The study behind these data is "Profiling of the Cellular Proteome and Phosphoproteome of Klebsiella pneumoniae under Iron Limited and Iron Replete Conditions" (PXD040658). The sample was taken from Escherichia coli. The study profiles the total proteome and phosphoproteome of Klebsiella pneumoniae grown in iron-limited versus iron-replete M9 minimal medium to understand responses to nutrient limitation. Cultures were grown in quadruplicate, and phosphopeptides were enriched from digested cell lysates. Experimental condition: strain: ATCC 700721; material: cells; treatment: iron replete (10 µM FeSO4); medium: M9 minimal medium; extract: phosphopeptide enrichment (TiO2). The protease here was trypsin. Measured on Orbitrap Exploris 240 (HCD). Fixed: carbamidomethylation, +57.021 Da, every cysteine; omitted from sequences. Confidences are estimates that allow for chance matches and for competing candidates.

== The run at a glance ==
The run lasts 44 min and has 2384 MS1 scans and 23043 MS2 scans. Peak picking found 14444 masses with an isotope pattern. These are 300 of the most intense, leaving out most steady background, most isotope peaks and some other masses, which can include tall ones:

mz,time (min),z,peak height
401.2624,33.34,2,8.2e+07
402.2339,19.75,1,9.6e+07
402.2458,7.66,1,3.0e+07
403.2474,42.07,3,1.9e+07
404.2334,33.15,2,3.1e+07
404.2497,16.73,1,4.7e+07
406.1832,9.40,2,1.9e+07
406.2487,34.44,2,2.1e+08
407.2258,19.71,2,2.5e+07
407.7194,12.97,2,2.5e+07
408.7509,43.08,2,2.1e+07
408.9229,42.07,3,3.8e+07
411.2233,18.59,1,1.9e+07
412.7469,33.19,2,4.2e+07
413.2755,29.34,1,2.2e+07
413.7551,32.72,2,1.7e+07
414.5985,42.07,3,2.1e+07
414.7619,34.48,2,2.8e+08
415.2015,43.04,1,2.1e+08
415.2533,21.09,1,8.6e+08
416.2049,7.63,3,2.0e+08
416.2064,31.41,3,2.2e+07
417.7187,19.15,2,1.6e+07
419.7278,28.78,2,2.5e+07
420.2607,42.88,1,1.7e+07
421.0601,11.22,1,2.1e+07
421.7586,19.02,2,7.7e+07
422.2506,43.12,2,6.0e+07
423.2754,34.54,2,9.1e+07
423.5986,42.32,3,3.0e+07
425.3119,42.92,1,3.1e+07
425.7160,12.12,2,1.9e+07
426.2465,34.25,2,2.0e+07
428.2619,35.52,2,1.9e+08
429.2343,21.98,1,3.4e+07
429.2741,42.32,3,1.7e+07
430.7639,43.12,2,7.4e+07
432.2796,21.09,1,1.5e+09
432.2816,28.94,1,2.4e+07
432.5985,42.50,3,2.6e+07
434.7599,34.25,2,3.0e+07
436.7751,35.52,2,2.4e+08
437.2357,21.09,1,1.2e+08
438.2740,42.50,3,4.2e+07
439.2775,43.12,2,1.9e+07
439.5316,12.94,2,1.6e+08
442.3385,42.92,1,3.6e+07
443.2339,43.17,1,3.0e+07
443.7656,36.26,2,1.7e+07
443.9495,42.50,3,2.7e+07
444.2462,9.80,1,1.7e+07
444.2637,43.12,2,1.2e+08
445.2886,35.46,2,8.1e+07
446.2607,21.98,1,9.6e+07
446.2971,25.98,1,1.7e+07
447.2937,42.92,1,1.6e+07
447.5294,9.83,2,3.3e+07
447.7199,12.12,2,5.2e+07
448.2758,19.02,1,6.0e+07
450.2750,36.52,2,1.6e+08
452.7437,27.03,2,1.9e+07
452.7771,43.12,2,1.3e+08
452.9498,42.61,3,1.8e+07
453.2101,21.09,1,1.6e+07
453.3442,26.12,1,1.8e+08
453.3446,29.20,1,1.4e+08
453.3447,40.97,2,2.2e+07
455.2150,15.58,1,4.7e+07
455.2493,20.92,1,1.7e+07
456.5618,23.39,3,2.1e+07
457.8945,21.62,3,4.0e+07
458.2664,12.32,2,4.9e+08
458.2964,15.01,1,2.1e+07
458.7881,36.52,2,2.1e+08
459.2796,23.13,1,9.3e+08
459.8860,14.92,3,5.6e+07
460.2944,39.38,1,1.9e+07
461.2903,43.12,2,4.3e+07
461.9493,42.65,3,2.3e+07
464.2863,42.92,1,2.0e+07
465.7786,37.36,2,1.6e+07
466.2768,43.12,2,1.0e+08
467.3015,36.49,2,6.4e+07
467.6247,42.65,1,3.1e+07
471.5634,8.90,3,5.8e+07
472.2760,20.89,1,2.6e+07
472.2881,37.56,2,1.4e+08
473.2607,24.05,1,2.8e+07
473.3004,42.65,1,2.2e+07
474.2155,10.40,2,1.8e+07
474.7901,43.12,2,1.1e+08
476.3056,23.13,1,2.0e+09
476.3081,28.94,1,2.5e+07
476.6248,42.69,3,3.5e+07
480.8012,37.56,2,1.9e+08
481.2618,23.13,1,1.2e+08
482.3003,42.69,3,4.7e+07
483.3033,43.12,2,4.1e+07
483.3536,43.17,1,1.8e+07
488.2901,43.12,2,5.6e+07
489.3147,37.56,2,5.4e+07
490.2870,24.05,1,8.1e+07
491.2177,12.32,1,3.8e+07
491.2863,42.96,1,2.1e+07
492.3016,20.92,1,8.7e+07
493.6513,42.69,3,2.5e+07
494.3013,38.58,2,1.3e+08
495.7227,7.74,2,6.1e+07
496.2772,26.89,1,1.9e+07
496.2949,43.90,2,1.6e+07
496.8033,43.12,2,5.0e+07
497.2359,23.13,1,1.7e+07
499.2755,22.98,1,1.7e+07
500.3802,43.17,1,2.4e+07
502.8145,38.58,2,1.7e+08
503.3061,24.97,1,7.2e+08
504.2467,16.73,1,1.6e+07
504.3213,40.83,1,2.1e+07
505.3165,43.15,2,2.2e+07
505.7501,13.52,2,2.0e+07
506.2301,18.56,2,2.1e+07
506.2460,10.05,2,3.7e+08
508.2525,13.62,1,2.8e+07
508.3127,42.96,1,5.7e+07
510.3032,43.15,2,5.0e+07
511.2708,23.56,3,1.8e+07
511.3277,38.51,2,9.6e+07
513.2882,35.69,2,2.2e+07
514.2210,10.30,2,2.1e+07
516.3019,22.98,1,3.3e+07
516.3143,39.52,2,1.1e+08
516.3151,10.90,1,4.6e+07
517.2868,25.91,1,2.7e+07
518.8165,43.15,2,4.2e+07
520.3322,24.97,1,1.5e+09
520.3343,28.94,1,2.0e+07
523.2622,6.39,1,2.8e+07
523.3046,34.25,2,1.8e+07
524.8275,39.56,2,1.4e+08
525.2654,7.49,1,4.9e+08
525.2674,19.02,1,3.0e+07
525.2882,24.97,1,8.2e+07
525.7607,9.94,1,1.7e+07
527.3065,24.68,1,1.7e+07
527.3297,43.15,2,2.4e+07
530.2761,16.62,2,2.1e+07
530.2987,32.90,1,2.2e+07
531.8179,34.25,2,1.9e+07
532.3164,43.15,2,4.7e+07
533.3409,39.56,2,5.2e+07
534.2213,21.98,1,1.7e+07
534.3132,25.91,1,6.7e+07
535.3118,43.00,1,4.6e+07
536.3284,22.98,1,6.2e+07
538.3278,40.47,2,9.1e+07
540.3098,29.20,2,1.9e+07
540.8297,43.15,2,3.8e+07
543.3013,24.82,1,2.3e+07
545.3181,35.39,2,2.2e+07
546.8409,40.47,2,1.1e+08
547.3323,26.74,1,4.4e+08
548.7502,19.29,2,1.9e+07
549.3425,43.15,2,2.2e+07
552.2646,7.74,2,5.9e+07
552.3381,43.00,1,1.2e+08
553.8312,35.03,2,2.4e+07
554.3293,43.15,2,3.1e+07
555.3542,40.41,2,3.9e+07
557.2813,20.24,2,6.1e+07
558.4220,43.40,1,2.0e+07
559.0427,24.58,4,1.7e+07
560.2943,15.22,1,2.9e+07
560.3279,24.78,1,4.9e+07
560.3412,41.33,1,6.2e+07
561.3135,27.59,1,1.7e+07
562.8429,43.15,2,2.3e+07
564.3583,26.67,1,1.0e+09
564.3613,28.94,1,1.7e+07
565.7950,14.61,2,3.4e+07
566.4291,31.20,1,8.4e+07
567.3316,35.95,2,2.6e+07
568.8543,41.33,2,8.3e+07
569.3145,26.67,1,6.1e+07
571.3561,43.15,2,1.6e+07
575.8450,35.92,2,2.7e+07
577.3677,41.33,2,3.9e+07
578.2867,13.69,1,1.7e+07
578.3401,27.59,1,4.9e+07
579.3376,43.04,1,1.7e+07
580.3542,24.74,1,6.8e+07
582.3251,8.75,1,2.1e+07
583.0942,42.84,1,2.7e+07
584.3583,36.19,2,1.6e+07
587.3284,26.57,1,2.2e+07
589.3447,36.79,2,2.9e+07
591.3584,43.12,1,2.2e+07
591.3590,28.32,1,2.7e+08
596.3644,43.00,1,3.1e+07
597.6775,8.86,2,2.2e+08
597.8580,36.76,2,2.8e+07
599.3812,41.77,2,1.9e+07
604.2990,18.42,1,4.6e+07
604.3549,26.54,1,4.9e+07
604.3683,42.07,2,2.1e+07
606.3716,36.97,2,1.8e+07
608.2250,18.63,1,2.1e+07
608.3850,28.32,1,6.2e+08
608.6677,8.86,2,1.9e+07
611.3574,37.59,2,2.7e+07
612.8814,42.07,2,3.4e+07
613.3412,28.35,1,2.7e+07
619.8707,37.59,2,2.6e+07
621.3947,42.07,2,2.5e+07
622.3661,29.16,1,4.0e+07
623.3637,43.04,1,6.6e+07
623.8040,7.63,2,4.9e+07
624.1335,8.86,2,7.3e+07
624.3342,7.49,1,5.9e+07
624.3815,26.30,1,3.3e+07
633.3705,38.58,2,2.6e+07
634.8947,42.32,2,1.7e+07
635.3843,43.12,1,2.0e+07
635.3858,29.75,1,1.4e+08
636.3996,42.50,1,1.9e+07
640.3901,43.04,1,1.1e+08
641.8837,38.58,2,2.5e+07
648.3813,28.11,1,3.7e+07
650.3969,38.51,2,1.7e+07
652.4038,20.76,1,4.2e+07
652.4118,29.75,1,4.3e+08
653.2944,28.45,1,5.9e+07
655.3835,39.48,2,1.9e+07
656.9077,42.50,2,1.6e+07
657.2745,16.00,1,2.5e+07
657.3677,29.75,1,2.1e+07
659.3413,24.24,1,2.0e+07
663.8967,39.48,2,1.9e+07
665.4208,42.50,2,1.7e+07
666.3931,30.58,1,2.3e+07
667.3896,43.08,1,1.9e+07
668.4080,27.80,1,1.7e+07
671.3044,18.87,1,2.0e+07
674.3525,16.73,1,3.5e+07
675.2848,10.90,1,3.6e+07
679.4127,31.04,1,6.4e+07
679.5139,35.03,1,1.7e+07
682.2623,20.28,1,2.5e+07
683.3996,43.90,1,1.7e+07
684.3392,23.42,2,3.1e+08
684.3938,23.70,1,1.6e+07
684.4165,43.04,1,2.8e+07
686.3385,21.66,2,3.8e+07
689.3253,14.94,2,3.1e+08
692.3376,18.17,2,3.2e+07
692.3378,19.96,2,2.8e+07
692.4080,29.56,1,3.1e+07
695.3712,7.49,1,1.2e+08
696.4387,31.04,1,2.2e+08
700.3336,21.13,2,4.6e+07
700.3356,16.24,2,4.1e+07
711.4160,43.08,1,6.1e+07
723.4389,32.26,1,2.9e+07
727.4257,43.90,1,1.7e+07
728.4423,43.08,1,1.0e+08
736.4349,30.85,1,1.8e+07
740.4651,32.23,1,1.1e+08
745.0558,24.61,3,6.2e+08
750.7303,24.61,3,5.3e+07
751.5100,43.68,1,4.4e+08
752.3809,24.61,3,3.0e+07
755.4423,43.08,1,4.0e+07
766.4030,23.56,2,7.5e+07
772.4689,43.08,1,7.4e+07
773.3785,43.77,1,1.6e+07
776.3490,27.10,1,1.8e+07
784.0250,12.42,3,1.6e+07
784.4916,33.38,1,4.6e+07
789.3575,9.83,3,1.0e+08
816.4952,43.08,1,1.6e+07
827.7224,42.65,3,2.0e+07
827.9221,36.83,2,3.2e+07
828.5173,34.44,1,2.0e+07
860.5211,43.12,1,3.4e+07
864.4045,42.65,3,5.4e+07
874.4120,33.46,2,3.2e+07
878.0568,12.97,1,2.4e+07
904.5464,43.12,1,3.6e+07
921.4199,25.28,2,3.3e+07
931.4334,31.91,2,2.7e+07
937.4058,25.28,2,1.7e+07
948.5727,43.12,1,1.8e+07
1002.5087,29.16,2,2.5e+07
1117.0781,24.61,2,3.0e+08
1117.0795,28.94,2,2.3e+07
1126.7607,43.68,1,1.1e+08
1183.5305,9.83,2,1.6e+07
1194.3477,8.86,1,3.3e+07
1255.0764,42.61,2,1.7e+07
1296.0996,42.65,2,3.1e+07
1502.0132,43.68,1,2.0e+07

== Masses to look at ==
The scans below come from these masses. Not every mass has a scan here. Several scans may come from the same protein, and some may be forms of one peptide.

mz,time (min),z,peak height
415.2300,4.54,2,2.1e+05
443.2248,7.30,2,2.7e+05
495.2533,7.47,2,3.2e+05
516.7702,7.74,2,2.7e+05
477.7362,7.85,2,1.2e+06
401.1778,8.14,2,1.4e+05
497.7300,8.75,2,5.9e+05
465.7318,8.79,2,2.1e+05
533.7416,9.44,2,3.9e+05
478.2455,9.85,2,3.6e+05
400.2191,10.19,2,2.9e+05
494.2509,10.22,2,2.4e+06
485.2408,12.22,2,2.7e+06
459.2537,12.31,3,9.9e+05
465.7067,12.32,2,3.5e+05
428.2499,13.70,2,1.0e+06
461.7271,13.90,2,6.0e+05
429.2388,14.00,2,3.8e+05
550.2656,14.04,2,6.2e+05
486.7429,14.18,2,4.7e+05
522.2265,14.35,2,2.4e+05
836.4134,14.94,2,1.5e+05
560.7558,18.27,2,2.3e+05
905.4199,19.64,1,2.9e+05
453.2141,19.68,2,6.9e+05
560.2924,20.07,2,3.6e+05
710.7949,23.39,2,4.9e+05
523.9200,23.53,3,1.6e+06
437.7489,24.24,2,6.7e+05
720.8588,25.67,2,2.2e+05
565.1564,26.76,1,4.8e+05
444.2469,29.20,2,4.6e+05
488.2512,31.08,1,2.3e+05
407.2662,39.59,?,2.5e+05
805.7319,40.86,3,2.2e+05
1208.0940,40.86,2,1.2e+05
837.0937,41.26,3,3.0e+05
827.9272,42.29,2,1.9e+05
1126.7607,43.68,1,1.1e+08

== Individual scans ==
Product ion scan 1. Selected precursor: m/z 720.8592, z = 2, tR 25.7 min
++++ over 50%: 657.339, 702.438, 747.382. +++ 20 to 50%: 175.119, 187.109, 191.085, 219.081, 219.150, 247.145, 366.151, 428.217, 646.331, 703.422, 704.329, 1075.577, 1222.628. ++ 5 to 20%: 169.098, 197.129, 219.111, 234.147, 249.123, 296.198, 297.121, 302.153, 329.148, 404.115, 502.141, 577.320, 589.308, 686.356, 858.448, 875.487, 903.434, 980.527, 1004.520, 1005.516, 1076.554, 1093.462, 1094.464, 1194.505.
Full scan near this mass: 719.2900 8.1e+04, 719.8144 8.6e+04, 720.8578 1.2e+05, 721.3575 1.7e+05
Best match: M[Oxidation]AFAEQGITELSK - confident
Source protein: Cell division protein FtsZ (ftsZ, P0A9A8, Escherichia coli)
What each peak is:
a2: 191.09
b2: 219.08
y2: 234.15
b3-CH4SO: 302.15
AEQ internal: 329.15
b3: 366.15
EQGI internal: 428.22
y5: 577.32
y8-NH3: 858.45
y8: 875.49
y9: 1004.52
y9 isotope: 1005.52
y10: 1075.58
b10: 1094.46
y11: 1222.63

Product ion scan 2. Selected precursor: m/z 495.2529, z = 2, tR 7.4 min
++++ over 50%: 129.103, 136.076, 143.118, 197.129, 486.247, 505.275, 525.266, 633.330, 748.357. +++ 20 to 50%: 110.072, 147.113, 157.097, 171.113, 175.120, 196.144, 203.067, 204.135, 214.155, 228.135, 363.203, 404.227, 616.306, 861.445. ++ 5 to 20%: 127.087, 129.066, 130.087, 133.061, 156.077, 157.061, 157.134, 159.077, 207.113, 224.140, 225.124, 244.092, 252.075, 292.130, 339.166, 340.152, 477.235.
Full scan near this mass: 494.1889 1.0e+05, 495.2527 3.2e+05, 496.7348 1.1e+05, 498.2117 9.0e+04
Best match: QLDQTTQR - confident
What each peak is:
y1: 175.12
a2: 214.16
b2-H2O: 224.14
b2-NH3: 225.12
b3-H2O: 339.17
b3-NH3: 340.15
y3: 404.23
p-H2O 2+: 486.25
y4: 505.28
y5-NH3: 616.31
y5: 633.33
y6: 748.36
y7: 861.45

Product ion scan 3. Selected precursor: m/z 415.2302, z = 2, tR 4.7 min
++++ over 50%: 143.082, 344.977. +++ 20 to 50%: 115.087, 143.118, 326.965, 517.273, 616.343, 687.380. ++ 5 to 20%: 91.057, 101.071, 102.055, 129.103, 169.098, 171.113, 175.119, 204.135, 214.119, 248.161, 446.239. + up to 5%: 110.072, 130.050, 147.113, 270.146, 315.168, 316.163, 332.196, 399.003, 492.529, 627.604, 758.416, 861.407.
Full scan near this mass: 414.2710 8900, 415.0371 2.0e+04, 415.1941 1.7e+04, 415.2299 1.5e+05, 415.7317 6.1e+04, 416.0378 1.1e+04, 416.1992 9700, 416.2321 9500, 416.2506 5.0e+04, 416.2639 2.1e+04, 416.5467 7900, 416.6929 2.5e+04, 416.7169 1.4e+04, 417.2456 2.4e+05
Best match: AAAVANQGK - confident
What each peak is:
immonium Q: 101.07
a2: 115.09
y1-H2O: 129.10
b2: 143.08
AV-CO internal: 143.12
y1: 147.11
AV internal: 171.11
y2: 204.14
b3: 214.12
y3-NH3: 315.17
y3: 332.20
y4: 446.24
y5: 517.27
y6: 616.34
y7: 687.38
y8: 758.42

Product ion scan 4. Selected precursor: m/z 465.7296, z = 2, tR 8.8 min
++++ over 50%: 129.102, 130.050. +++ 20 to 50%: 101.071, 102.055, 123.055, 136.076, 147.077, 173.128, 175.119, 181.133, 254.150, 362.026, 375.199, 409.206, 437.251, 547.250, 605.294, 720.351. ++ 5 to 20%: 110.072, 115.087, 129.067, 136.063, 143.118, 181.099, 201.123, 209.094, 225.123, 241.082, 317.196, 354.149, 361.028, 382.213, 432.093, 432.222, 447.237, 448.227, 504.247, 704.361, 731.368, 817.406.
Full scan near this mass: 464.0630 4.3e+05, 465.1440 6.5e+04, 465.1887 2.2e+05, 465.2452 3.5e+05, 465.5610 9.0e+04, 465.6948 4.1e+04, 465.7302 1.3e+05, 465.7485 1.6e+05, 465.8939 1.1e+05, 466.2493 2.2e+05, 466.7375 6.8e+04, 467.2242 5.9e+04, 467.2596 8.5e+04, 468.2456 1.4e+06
Best match: EPVTEAER - confident
What each peak is:
a1: 102.06
y1: 175.12
b2-H2O: 209.09
y3: 375.20
b4-H2O: 409.21
y4: 504.25
y5: 605.29
y6: 704.36

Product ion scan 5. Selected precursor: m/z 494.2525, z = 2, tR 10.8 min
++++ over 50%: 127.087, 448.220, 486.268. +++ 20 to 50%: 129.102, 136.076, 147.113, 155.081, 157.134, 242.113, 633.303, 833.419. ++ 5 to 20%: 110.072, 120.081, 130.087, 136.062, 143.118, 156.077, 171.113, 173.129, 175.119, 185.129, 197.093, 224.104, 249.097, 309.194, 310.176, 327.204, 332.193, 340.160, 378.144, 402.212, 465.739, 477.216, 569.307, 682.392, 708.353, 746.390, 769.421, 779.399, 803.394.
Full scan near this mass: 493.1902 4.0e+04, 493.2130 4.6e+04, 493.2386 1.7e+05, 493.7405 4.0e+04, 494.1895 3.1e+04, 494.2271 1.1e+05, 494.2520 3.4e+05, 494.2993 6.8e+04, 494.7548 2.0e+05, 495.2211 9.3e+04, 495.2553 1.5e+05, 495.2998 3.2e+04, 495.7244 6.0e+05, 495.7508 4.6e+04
Best match: GPSIM[Oxidation]PGGQK - confident
What each peak is:
a2: 127.09
y1-H2O: 129.10
y1-NH3: 130.09
y1: 147.11
b2: 155.08
b3-H2O: 224.10
b3: 242.11
y3: 332.19
PGGQ internal: 340.16
y9 2+: 465.74
y5: 486.27
y6-CH4SO: 569.31
y6: 633.30
y7-CH4SO: 682.39
y7: 746.39
y8-CH4SO: 769.42
y8: 833.42

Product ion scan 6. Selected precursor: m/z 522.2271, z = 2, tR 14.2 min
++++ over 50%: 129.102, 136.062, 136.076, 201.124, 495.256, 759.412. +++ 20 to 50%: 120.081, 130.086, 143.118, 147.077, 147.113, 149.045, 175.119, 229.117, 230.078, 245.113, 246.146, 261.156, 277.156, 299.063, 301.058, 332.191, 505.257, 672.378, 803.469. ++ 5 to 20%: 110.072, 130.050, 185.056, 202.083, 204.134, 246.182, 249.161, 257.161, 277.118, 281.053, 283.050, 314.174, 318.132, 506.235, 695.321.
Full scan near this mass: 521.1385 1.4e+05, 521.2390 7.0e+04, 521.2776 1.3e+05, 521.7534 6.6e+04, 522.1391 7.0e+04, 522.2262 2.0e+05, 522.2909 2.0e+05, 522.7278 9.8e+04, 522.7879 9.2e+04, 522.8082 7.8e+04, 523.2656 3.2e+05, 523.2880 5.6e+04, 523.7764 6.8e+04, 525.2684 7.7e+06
Best match: unknown

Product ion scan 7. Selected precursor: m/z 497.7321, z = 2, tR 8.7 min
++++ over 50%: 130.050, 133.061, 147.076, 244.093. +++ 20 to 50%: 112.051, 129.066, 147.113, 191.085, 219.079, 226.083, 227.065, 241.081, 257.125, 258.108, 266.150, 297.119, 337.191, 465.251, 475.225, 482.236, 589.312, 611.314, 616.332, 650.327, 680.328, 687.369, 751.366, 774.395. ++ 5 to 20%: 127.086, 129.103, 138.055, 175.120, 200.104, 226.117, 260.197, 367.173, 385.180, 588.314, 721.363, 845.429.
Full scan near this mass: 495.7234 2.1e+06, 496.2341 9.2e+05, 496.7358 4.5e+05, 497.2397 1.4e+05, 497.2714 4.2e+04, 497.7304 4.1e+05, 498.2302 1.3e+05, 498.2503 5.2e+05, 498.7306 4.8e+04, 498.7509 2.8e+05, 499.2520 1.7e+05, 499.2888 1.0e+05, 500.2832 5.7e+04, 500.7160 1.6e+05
Best match: DQAGSM[Oxidation]ELK - confident
What each peak is:
y1-H2O: 129.10
y1: 147.11
b2-H2O: 226.08
b2-NH3: 227.07
b2: 244.09
QAG internal: 257.13
y2: 260.20
b3-H2O: 297.12
y6-CH4SO: 616.33
y6: 680.33
y7-CH4SO: 687.37
y7: 751.37
Apparently also in the isolation window: QNAAPPAAQQ (2+), giving y1 147.08, b5 482.24, y6 611.31, b7 650.33, b8 721.36

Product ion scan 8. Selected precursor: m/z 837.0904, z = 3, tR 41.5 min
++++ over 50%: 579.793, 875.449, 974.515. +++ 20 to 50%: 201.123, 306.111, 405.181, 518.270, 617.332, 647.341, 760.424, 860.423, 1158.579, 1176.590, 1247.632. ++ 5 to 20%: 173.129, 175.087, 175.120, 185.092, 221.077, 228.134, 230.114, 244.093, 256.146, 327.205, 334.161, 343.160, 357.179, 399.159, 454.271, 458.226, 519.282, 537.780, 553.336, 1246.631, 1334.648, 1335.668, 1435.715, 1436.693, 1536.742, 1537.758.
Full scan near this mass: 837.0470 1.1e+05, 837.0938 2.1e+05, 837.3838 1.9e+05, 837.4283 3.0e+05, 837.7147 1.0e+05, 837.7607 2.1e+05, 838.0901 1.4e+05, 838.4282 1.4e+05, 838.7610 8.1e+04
Best match: TGM[Oxidation]VLVGGEITTSAW[Oxidation]VDIEEITR - probable
What each peak is:
y1: 175.12
GGE internal: 244.09
b3: 306.11
LVGG internal: 327.21
VGGE internal: 343.16
GGEI internal: 357.18
b4: 405.18
b5: 518.27
b6-CH4SO: 553.34
y9-H2O 2+: 579.79
b6: 617.33
y5: 647.34
y6: 760.42
b9: 860.42
y7: 875.45
y8: 974.52
y9-H2O: 1158.58
y9: 1176.59
y10: 1247.63
y11: 1334.65
y12: 1435.72
y13: 1536.74
y13 isotope: 1537.76

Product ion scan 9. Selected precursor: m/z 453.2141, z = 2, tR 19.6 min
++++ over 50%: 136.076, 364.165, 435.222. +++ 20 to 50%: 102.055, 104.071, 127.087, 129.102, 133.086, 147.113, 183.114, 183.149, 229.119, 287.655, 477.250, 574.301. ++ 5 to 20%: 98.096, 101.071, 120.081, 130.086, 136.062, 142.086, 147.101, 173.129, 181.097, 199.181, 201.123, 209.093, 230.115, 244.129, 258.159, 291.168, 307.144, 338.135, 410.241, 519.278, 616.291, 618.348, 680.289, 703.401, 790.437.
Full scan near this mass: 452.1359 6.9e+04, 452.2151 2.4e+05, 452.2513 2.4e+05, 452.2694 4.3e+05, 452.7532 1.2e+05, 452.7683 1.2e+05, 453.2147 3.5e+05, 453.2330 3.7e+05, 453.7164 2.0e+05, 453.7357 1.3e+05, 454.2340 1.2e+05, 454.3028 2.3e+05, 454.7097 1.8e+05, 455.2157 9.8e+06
Best match: [Gln->pyro-Glu]-QGYPIGCK - confident
What each peak is:
immonium Q: 101.07
y1-H2O: 129.10
y1-NH3: 130.09
immonium Y: 136.08
y1: 147.11
y5 2+: 287.66
y2: 307.14
y3: 364.17
y4: 477.25
y5: 574.30

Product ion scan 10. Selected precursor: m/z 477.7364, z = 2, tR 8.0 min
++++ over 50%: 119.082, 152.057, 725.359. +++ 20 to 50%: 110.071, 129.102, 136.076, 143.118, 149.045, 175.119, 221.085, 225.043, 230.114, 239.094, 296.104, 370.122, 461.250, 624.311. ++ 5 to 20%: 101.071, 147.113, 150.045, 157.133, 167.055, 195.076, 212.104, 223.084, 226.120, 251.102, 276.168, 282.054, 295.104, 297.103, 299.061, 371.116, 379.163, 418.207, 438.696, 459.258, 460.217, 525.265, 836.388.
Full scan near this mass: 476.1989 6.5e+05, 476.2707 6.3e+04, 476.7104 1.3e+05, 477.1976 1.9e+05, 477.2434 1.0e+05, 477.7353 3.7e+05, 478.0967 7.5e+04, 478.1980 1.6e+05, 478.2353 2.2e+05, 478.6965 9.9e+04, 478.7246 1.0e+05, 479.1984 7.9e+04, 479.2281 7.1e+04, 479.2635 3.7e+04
Best match: TQTYNATR - confident
What each peak is:
immonium Q: 101.07
immonium Y: 136.08
y1: 175.12
b2-H2O: 212.10
b2: 230.11
y2: 276.17
TYN internal: 379.16
y7-H2O 2+: 418.21
y4: 461.25
y5: 624.31
y6: 725.36
y7-NH3: 836.39

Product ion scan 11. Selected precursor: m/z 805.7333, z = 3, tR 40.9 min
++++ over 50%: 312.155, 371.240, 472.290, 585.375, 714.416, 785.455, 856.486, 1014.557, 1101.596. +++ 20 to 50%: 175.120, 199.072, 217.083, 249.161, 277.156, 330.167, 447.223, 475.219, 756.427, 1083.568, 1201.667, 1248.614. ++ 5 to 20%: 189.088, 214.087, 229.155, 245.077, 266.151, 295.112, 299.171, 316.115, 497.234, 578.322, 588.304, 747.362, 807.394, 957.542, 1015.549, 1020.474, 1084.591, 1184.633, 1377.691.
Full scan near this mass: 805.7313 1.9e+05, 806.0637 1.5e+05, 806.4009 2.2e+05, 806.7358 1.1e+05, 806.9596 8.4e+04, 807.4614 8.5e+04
Best match: ESLYLADEVFM[Oxidation]SGTAAEITPVR - confident
Source protein: Branched-chain-amino-acid aminotransferase (ilvE, P0AB82, Escherichia coli)
What each peak is:
y1: 175.12
a2: 189.09
b2-H2O: 199.07
b2: 217.08
DE internal: 245.08
LY-CO internal: 249.16
LY internal: 277.16
FM[Oxidation] internal: 295.11
b3-H2O: 312.16
ADE internal: 316.12
b3: 330.17
y3: 371.24
y4: 472.29
b4-H2O: 475.22
y5: 585.38
b5-H2O: 588.30
y6: 714.42
y7: 785.46
y8: 856.49
y9: 957.54
y10: 1014.56
y11: 1101.60
y12-CH4SO: 1184.63
y13-H2O: 1377.69

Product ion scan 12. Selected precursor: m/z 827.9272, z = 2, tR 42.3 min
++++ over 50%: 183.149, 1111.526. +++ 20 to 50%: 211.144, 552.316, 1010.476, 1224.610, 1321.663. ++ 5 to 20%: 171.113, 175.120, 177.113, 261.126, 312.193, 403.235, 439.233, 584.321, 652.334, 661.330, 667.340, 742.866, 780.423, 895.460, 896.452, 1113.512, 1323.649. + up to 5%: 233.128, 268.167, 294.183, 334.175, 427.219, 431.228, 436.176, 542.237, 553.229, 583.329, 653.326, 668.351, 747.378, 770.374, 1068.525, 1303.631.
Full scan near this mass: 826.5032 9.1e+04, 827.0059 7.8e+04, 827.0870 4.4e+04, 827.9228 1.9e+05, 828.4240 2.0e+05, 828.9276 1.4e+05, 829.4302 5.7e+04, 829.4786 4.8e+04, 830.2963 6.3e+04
Best match: LGYPITDDLDIYTR - probable
What each peak is:
b2: 171.11
y1: 175.12
PI-CO internal: 183.15
PI internal: 211.14
PIT-H2O internal: 294.18
PIT internal: 312.19
b3: 334.18
a4: 403.24
PITD internal: 427.22
b4: 431.23
y3: 439.23
y4: 552.32
y11-H2O 2+: 652.33
y11 2+: 661.33
y5: 667.34
y12 2+: 742.87
y6: 780.42
y7: 895.46
y8: 1010.48
y9: 1111.53
y10: 1224.61
y11: 1321.66

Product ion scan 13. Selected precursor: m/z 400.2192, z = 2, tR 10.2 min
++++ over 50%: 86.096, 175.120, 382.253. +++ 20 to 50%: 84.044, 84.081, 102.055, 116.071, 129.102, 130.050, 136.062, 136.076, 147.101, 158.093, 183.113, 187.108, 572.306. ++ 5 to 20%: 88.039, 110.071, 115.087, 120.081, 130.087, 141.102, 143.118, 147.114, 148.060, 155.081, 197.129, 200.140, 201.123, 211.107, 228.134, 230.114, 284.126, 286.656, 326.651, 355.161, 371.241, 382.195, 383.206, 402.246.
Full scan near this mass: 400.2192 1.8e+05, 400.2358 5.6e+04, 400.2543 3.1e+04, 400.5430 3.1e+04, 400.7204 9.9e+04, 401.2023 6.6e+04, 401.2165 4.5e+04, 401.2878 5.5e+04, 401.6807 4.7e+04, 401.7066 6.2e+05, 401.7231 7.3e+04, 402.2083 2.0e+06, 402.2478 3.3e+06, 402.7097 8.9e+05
Best match: LNPADAAK - probable
Source protein: NADH-quinone oxidoreductase subunit G (nuoG, Q8XCX2, Escherichia coli)
What each peak is:
immonium K-NH3: 84.08
immonium L/I: 86.10
immonium D: 88.04
y1-H2O: 129.10
y1-NH3: 130.09
y1: 147.11
a2: 200.14
y2-NH3: 201.12
b2-NH3: 211.11
b2: 228.13
PAD internal: 284.13
y6 2+: 286.66
PADA internal: 355.16
y6: 572.31

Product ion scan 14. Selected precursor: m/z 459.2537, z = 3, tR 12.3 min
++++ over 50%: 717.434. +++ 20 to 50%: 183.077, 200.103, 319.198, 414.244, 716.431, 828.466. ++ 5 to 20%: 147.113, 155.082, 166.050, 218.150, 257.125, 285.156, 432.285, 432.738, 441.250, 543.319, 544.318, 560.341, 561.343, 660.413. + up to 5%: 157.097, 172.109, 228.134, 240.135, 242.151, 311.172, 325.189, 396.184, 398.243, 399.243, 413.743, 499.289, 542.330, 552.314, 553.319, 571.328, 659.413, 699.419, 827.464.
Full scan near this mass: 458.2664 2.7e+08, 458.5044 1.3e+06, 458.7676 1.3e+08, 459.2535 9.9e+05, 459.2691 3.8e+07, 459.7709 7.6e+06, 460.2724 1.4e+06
Best match: unidentified

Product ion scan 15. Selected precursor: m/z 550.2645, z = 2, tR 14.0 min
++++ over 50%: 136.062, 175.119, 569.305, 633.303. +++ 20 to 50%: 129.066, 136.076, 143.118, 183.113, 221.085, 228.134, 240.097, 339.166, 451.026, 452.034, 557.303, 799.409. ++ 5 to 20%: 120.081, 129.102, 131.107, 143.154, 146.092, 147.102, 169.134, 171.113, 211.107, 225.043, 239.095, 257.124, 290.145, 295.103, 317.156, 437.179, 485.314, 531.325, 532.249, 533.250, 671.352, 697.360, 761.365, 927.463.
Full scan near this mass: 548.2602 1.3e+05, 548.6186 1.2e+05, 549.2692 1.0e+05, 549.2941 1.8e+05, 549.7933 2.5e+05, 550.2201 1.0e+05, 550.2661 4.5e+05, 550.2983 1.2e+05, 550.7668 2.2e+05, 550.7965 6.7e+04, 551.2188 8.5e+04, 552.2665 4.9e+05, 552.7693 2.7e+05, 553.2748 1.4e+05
Best match: [Gln->pyro-Glu]-QVQQPVM[Oxidation]DR - confident
Source protein: Cell division protein FtsZ (ftsZ, P0A9A8, Escherichia coli)
What each peak is:
y1: 175.12
a2: 183.11
b2: 211.11
y2: 290.15
y5 2+: 317.16
b3: 339.17
y3: 437.18
y5-CH4SO: 569.31
y5: 633.30
y6-CH4SO: 697.36
y6: 761.37
Apparently also in the isolation window: GLGAGANPEVGR (2+), giving b2 171.11, b3 228.13, y5 557.30, y8 799.41, y10 927.46

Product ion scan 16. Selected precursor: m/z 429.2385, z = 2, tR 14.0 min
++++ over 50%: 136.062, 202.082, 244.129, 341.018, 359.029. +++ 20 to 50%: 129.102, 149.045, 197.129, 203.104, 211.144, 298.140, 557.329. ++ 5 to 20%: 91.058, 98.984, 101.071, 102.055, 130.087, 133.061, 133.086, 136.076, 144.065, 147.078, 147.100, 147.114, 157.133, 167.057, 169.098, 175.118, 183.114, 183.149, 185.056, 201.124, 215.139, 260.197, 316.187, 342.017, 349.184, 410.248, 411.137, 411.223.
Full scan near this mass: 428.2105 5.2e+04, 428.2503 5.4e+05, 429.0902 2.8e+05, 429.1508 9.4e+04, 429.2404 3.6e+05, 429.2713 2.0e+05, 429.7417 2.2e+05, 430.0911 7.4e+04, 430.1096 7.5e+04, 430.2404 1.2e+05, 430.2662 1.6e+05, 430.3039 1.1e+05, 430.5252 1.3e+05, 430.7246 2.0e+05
Best match: SNVPAELK - probable
What each peak is:
immonium E: 102.06
y1-H2O: 129.10
y1-NH3: 130.09
y1: 147.11
b2-NH3: 185.06
b2: 202.08
y2: 260.20
y5: 557.33

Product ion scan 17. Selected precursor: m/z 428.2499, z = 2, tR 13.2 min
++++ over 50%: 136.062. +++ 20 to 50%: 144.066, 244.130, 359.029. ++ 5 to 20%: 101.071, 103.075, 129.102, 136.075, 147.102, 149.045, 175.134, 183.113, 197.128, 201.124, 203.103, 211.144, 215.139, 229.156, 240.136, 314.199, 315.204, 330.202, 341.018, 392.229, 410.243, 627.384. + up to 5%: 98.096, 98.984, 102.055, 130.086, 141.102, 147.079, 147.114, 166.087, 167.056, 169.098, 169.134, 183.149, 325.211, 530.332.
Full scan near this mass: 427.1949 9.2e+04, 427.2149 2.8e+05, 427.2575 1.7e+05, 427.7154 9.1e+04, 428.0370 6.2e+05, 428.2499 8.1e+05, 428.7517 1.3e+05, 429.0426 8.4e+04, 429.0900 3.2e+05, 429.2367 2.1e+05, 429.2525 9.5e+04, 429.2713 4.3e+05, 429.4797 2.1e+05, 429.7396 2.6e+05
Best match: EVPAAIQK - probable
What each peak is:
immonium Q: 101.07
a1: 102.06
y1-H2O: 129.10
y1-NH3: 130.09
y1: 147.11
a2: 201.12
y6 2+: 314.20
y5: 530.33
y6: 627.38

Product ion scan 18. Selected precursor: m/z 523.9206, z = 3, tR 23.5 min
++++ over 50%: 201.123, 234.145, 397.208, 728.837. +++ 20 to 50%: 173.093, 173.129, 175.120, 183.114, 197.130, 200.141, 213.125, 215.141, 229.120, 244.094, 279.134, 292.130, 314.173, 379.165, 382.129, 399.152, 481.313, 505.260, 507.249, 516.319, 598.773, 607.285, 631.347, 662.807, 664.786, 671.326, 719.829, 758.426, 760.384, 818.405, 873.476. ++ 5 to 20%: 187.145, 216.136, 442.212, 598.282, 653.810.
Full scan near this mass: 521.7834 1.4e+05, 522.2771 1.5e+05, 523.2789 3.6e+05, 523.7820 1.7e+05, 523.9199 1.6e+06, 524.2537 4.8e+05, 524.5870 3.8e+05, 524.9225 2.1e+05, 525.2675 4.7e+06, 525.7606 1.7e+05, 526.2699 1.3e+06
Best match: unidentified

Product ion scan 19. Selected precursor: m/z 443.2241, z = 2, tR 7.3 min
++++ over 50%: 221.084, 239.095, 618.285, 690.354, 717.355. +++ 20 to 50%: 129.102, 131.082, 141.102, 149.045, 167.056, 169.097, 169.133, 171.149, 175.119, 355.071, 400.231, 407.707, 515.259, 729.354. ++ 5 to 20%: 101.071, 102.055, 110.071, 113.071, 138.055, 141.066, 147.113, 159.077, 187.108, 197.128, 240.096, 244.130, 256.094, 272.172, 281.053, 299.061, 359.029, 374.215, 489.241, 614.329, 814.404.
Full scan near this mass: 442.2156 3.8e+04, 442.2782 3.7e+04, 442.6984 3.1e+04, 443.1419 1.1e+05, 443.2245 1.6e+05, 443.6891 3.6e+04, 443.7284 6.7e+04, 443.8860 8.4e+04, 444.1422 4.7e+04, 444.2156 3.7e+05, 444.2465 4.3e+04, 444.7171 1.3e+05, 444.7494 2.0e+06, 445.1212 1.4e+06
Best match: APVEDQAR - confident
Source protein: NADH-quinone oxidoreductase subunit G (nuoG, Q8XCX2, Escherichia coli)
What each peak is:
immonium Q: 101.07
immonium E: 102.06
a2: 141.10
b2: 169.10
y1: 175.12
y3: 374.22
y7 2+: 407.71
y4: 489.24
y5: 618.29
y6: 717.36
y7: 814.40

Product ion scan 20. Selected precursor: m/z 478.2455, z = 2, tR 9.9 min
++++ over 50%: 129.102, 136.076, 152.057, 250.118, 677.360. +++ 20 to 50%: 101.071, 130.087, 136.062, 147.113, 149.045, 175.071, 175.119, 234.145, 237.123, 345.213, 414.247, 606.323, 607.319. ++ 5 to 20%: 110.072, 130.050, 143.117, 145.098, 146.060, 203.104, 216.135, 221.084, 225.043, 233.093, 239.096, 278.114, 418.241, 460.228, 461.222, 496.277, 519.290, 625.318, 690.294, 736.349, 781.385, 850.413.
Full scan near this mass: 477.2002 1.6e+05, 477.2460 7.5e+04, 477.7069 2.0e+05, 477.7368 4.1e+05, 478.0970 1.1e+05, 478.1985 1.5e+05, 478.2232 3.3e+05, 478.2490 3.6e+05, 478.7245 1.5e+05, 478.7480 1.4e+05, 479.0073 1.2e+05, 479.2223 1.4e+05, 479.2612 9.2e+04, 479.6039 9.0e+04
Best match: [Acetyl]-SVRYSSSK - probable
Source protein: Keratin, type I cytoskeletal 10 (KRT10, P13645, Homo sapiens) (or a close relative), a common contaminant
What each peak is:
y1-H2O: 129.10
b1: 130.05
y1-NH3: 130.09
immonium Y: 136.08
y1: 147.11
y2-H2O: 216.14
y2: 234.15

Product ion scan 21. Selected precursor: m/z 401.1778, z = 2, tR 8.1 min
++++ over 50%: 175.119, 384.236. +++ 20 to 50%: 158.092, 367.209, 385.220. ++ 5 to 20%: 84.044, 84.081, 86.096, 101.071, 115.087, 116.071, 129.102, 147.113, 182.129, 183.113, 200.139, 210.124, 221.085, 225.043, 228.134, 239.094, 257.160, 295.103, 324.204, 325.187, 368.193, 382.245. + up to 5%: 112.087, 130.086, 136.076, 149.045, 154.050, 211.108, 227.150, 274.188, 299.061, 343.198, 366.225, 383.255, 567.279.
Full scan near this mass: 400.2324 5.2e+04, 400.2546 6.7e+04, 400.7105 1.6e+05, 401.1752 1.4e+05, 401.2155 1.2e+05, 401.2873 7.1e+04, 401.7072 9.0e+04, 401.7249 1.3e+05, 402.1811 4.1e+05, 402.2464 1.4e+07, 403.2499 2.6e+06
Best match: SM[Oxidation]FSGEK - probable
What each peak is:
immonium E-H2O: 84.04
immonium K-NH3: 84.08
y1-H2O: 129.10
y1-NH3: 130.09
y1: 147.11
y5: 567.28

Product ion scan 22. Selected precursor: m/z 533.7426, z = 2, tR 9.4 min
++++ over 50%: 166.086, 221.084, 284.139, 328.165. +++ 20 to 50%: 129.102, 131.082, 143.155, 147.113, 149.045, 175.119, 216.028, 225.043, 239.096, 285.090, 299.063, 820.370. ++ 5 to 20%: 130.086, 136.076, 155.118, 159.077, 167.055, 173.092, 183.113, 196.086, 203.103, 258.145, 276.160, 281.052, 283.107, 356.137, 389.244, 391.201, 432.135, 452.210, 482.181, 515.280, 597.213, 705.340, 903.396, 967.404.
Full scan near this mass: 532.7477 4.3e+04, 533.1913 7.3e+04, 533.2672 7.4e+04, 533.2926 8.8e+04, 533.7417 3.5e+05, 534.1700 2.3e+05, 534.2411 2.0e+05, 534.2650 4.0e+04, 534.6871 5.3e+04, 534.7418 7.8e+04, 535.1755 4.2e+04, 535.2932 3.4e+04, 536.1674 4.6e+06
Best match: VM[Oxidation]DSNDLEK - confident
Source protein: Large ribosomal subunit assembly factor BipA (bipA, P0A3B3, Escherichia coli)
What each peak is:
y1-H2O: 129.10
y1-NH3: 130.09
y1: 147.11
b2-CH4SO: 183.11
y2-H2O: 258.15
y2: 276.16
y3: 389.24
y6: 705.34
y7: 820.37
y8: 967.40

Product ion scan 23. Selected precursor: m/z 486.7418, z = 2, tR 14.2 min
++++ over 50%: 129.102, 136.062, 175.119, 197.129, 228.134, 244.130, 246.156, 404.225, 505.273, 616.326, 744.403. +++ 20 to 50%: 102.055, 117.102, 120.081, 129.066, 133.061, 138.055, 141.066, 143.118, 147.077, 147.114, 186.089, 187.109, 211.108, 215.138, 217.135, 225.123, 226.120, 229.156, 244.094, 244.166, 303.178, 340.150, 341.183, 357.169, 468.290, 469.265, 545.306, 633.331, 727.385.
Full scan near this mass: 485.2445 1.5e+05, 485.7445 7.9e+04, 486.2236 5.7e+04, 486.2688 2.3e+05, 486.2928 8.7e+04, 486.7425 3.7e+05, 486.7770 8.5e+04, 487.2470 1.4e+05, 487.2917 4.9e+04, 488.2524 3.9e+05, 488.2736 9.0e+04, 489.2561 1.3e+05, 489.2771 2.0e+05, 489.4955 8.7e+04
Compared with scan 2, the neutral mass is about 17.02 Da lighter. Recurring here: scan 2's y1, y3, y4 and y5.
Best match: [Gln->pyro-Glu]-QLDQTTQR - confident
What each peak is:
y1: 175.12
a2: 197.13
b2: 225.12
y2: 303.18
b3: 340.15
y3: 404.23
y4: 505.27
y5: 633.33

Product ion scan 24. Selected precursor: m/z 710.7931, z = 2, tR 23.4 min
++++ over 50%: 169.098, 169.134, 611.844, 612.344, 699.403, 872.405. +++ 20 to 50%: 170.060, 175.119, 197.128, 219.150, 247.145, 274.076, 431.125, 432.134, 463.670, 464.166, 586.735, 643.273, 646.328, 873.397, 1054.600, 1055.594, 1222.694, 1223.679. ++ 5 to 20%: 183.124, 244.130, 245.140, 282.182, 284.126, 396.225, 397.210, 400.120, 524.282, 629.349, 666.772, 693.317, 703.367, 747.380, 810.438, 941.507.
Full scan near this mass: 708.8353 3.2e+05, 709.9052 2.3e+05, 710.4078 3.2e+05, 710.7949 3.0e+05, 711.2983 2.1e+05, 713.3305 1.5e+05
Best match: unidentified

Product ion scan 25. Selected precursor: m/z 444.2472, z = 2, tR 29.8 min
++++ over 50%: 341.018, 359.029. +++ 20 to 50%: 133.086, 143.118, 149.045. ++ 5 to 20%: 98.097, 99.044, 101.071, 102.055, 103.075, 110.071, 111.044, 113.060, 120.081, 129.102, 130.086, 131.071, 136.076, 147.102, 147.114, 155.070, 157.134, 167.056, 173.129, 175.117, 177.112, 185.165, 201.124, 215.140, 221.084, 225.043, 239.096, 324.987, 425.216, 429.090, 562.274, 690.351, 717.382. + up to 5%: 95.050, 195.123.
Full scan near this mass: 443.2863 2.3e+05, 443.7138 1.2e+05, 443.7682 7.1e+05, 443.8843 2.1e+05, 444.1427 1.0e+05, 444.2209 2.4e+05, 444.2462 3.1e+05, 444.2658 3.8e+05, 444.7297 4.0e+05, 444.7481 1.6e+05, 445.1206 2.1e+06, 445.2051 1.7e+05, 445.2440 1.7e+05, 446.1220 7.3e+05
Best match: no confident match

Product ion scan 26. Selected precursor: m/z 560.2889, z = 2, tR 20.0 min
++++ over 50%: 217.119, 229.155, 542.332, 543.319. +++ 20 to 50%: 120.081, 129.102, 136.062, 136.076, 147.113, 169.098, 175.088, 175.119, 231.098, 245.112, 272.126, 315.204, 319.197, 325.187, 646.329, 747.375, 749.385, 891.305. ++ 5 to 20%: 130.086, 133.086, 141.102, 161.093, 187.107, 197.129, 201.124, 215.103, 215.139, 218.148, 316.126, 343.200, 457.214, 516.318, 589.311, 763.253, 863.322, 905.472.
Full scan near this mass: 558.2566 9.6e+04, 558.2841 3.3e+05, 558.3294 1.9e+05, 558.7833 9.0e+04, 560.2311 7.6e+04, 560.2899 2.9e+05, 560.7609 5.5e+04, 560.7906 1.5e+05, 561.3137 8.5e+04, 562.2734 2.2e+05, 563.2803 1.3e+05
Best match: VDGVFTADPAK - confident
What each peak is:
immonium F: 120.08
y1-H2O: 129.10
y1-NH3: 130.09
y1: 147.11
a2: 187.11
y2-NH3: 201.12
b2: 215.10
y2: 218.15
b3: 272.13
y3: 315.20
y7: 749.39
y9: 905.47

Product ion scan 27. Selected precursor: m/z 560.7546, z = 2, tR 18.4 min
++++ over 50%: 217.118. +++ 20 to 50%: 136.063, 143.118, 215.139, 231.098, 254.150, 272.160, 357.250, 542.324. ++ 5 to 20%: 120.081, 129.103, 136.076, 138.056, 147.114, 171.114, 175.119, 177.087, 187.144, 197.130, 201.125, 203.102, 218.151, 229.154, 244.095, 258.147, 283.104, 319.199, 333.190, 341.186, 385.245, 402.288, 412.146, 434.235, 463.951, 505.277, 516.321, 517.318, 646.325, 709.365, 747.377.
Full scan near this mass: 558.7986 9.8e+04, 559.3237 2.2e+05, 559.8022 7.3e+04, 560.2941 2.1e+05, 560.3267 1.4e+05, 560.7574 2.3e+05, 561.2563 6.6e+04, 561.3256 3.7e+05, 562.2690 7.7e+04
Best match: [Gln->pyro-Glu]-QGNEFGATTGR - probable
What each peak is:
immonium F: 120.08
y1: 175.12
b3: 283.10
y3: 333.19
b4: 412.15
y4: 434.24
y5: 505.28
y7: 709.37

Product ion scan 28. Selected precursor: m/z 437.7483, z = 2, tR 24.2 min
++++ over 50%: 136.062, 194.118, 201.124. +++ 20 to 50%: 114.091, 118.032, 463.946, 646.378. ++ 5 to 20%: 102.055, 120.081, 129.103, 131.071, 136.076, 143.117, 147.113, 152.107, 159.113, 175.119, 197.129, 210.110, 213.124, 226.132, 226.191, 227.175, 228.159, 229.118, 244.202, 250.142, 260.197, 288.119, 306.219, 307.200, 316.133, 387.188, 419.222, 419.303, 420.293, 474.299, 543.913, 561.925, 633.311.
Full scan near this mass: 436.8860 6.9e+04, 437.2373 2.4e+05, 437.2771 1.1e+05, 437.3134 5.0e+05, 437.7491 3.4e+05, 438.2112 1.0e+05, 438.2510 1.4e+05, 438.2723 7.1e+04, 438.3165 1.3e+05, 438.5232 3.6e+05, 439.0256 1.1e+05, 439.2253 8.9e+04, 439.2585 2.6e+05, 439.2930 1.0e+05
Best match: DITADVLK - probable
What each peak is:
y1-H2O: 129.10
y1: 147.11
a2: 201.12
b2: 229.12
y2: 260.20
TAD internal: 288.12
TADV internal: 387.19
y4: 474.30
y6: 646.38

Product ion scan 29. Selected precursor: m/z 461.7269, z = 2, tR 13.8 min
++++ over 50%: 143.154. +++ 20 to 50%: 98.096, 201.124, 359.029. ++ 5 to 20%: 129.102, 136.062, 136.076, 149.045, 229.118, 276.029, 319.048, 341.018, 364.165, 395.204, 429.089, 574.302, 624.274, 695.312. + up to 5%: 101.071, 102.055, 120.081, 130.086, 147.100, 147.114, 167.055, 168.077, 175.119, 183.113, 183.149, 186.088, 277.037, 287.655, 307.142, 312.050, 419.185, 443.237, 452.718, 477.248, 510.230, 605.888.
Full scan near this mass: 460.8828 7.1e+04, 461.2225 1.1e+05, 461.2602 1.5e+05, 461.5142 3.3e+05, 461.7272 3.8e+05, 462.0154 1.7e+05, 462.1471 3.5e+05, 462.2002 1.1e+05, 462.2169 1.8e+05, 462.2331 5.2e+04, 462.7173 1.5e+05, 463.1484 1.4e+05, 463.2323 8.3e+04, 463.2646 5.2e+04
Relative to scan 9, the neutral mass is about 17.03 Da heavier. The peaks in common include scan 9's y1, y2, y3, y4, y5 and y5 2+.
Best match: QGYPIGCK - confident
What each peak is:
a1: 101.07
y1-H2O: 129.10
y1-NH3: 130.09
immonium Y: 136.08
y1: 147.11
b2-H2O: 168.08
b2: 186.09
y5 2+: 287.66
y2: 307.14
y3: 364.17
p-H2O 2+: 452.72
y4: 477.25
y5: 574.30
Apparently also in the isolation window: DLANDGYR (2+), giving y1 175.12, b2 229.12, y3 395.20, y4 510.23, y5 624.27, y6 695.31

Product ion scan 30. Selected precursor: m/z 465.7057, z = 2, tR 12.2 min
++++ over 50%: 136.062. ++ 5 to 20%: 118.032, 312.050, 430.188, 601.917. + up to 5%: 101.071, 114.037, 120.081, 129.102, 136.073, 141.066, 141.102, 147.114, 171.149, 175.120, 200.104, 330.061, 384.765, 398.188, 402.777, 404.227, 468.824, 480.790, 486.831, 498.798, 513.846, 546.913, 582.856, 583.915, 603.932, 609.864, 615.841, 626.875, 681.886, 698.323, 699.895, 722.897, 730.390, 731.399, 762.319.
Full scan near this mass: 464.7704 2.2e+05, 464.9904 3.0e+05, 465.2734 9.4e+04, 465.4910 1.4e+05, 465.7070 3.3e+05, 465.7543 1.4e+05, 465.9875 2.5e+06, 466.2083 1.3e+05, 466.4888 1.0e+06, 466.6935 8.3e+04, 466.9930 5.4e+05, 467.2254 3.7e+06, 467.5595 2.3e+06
Best match: APGM[Oxidation]TM[Dioxidation]FK - unlikely
What each peak is:
immonium F: 120.08
y1-H2O: 129.10
a2: 141.10
y1: 147.11
y7-CH4SO 2+: 398.19
y7 2+: 430.19
y6-CH4SO: 698.32
y6: 762.32

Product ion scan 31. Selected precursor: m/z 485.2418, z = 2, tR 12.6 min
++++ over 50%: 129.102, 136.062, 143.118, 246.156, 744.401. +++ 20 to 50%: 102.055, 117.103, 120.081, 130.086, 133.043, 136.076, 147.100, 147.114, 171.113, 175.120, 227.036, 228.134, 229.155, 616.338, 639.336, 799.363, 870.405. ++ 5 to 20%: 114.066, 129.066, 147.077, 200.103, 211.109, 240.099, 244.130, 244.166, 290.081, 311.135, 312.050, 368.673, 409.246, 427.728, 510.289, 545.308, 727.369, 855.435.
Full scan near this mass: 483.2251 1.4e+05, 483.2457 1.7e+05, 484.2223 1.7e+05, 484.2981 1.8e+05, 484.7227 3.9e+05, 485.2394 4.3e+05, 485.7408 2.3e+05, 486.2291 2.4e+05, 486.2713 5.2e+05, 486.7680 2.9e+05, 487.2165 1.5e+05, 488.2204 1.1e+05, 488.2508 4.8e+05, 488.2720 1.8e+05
Best match: VACETYVK - confident
What each peak is:
immonium E: 102.06
y1-H2O: 129.10
y1-NH3: 130.09
immonium C(cam): 133.04
immonium Y: 136.08
a2: 143.12
y1: 147.11
b2: 171.11
y2-NH3: 229.16
y3: 409.25
y4: 510.29
y5: 639.34
y6: 799.36
y7: 870.41

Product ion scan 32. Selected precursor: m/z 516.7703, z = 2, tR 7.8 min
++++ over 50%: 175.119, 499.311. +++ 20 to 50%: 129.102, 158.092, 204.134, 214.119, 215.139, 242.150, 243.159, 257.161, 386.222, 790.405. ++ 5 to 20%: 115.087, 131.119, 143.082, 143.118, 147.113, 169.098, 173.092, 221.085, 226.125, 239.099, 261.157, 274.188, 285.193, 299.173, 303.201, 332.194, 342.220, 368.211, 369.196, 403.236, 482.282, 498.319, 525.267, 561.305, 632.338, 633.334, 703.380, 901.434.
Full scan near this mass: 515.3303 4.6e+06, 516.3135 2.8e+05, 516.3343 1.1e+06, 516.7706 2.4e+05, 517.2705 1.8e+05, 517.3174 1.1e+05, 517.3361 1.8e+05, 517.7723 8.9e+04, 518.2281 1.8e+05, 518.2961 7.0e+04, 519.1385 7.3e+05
Best match: IESAAGTAAGGK - confident
Source protein: Guanine/hypoxanthine permease GhxP (ghxP, P0AF53, Escherichia coli) (or a close relative)
What each peak is:
y1-H2O: 129.10
y1: 147.11
y2: 204.13
a2: 215.14
y3: 261.16
y4: 332.19
y5: 403.24
y7: 561.31
y8: 632.34
y9: 703.38
y10: 790.41
y11-H2O: 901.43

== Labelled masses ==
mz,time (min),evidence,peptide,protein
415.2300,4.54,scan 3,AAAVANQGK,-
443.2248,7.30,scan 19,APVEDQAR,nuoG
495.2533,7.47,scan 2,QLDQTTQR,-
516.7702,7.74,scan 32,IESAAGTAAGGK,ghxP (or a close relative)
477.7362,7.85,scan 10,TQTYNATR,-
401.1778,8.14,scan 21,SM[Oxidation]FSGEK,-
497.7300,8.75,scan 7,DQAGSM[Oxidation]ELK,-
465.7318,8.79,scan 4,EPVTEAER,-
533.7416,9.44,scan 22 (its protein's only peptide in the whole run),VM[Oxidation]DSNDLEK,bipA (rests on one peptide)
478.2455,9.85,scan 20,[Acetyl]-SVRYSSSK,"KRT10 of Homo sapiens (or a close relative), a contaminant"
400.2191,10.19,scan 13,LNPADAAK,nuoG
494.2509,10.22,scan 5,GPSIM[Oxidation]PGGQK,-
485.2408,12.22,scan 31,VACETYVK,-
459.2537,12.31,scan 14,unknown,-
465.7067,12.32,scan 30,APGM[Oxidation]TM[Dioxidation]FK (only a guess),-
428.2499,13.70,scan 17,EVPAAIQK,-
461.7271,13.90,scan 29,QGYPIGCK,-
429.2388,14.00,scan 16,SNVPAELK,-
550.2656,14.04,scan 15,[Gln->pyro-Glu]-QVQQPVM[Oxidation]DR,ftsZ
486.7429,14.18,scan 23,[Gln->pyro-Glu]-QLDQTTQR,-
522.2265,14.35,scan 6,unknown,-
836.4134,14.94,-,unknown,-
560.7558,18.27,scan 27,[Gln->pyro-Glu]-QGNEFGATTGR,-
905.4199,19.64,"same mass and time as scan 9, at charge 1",[Gln->pyro-Glu]-QGYPIGCK,-
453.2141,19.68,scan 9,[Gln->pyro-Glu]-QGYPIGCK,-
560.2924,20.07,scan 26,VDGVFTADPAK,-
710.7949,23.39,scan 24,unknown,-
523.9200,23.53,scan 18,unknown,-
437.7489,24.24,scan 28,DITADVLK,-
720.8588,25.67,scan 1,M[Oxidation]AFAEQGITELSK,ftsZ
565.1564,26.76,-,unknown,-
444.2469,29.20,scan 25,unknown,-
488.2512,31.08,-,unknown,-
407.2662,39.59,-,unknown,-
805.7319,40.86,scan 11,ESLYLADEVFM[Oxidation]SGTAAEITPVR,ilvE
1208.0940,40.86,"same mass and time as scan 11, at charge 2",ESLYLADEVFM[Oxidation]SGTAAEITPVR,ilvE
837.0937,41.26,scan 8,TGM[Oxidation]VLVGGEITTSAW[Oxidation]VDIEEITR,-
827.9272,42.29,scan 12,LGYPITDDLDIYTR,-
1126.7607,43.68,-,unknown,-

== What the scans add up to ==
- Scans 1 and 15: 2 peptides of Cell division protein FtsZ (ftsZ, P0A9A8, Escherichia coli). These scans cover residues 143-155 and 330-338 of its 383 residues.
- Scans 13 and 19: 2 peptides of NADH-quinone oxidoreductase subunit G (nuoG, Q8XCX2, Escherichia coli). These scans cover residues 449-456 and 842-849 of its 908 residues.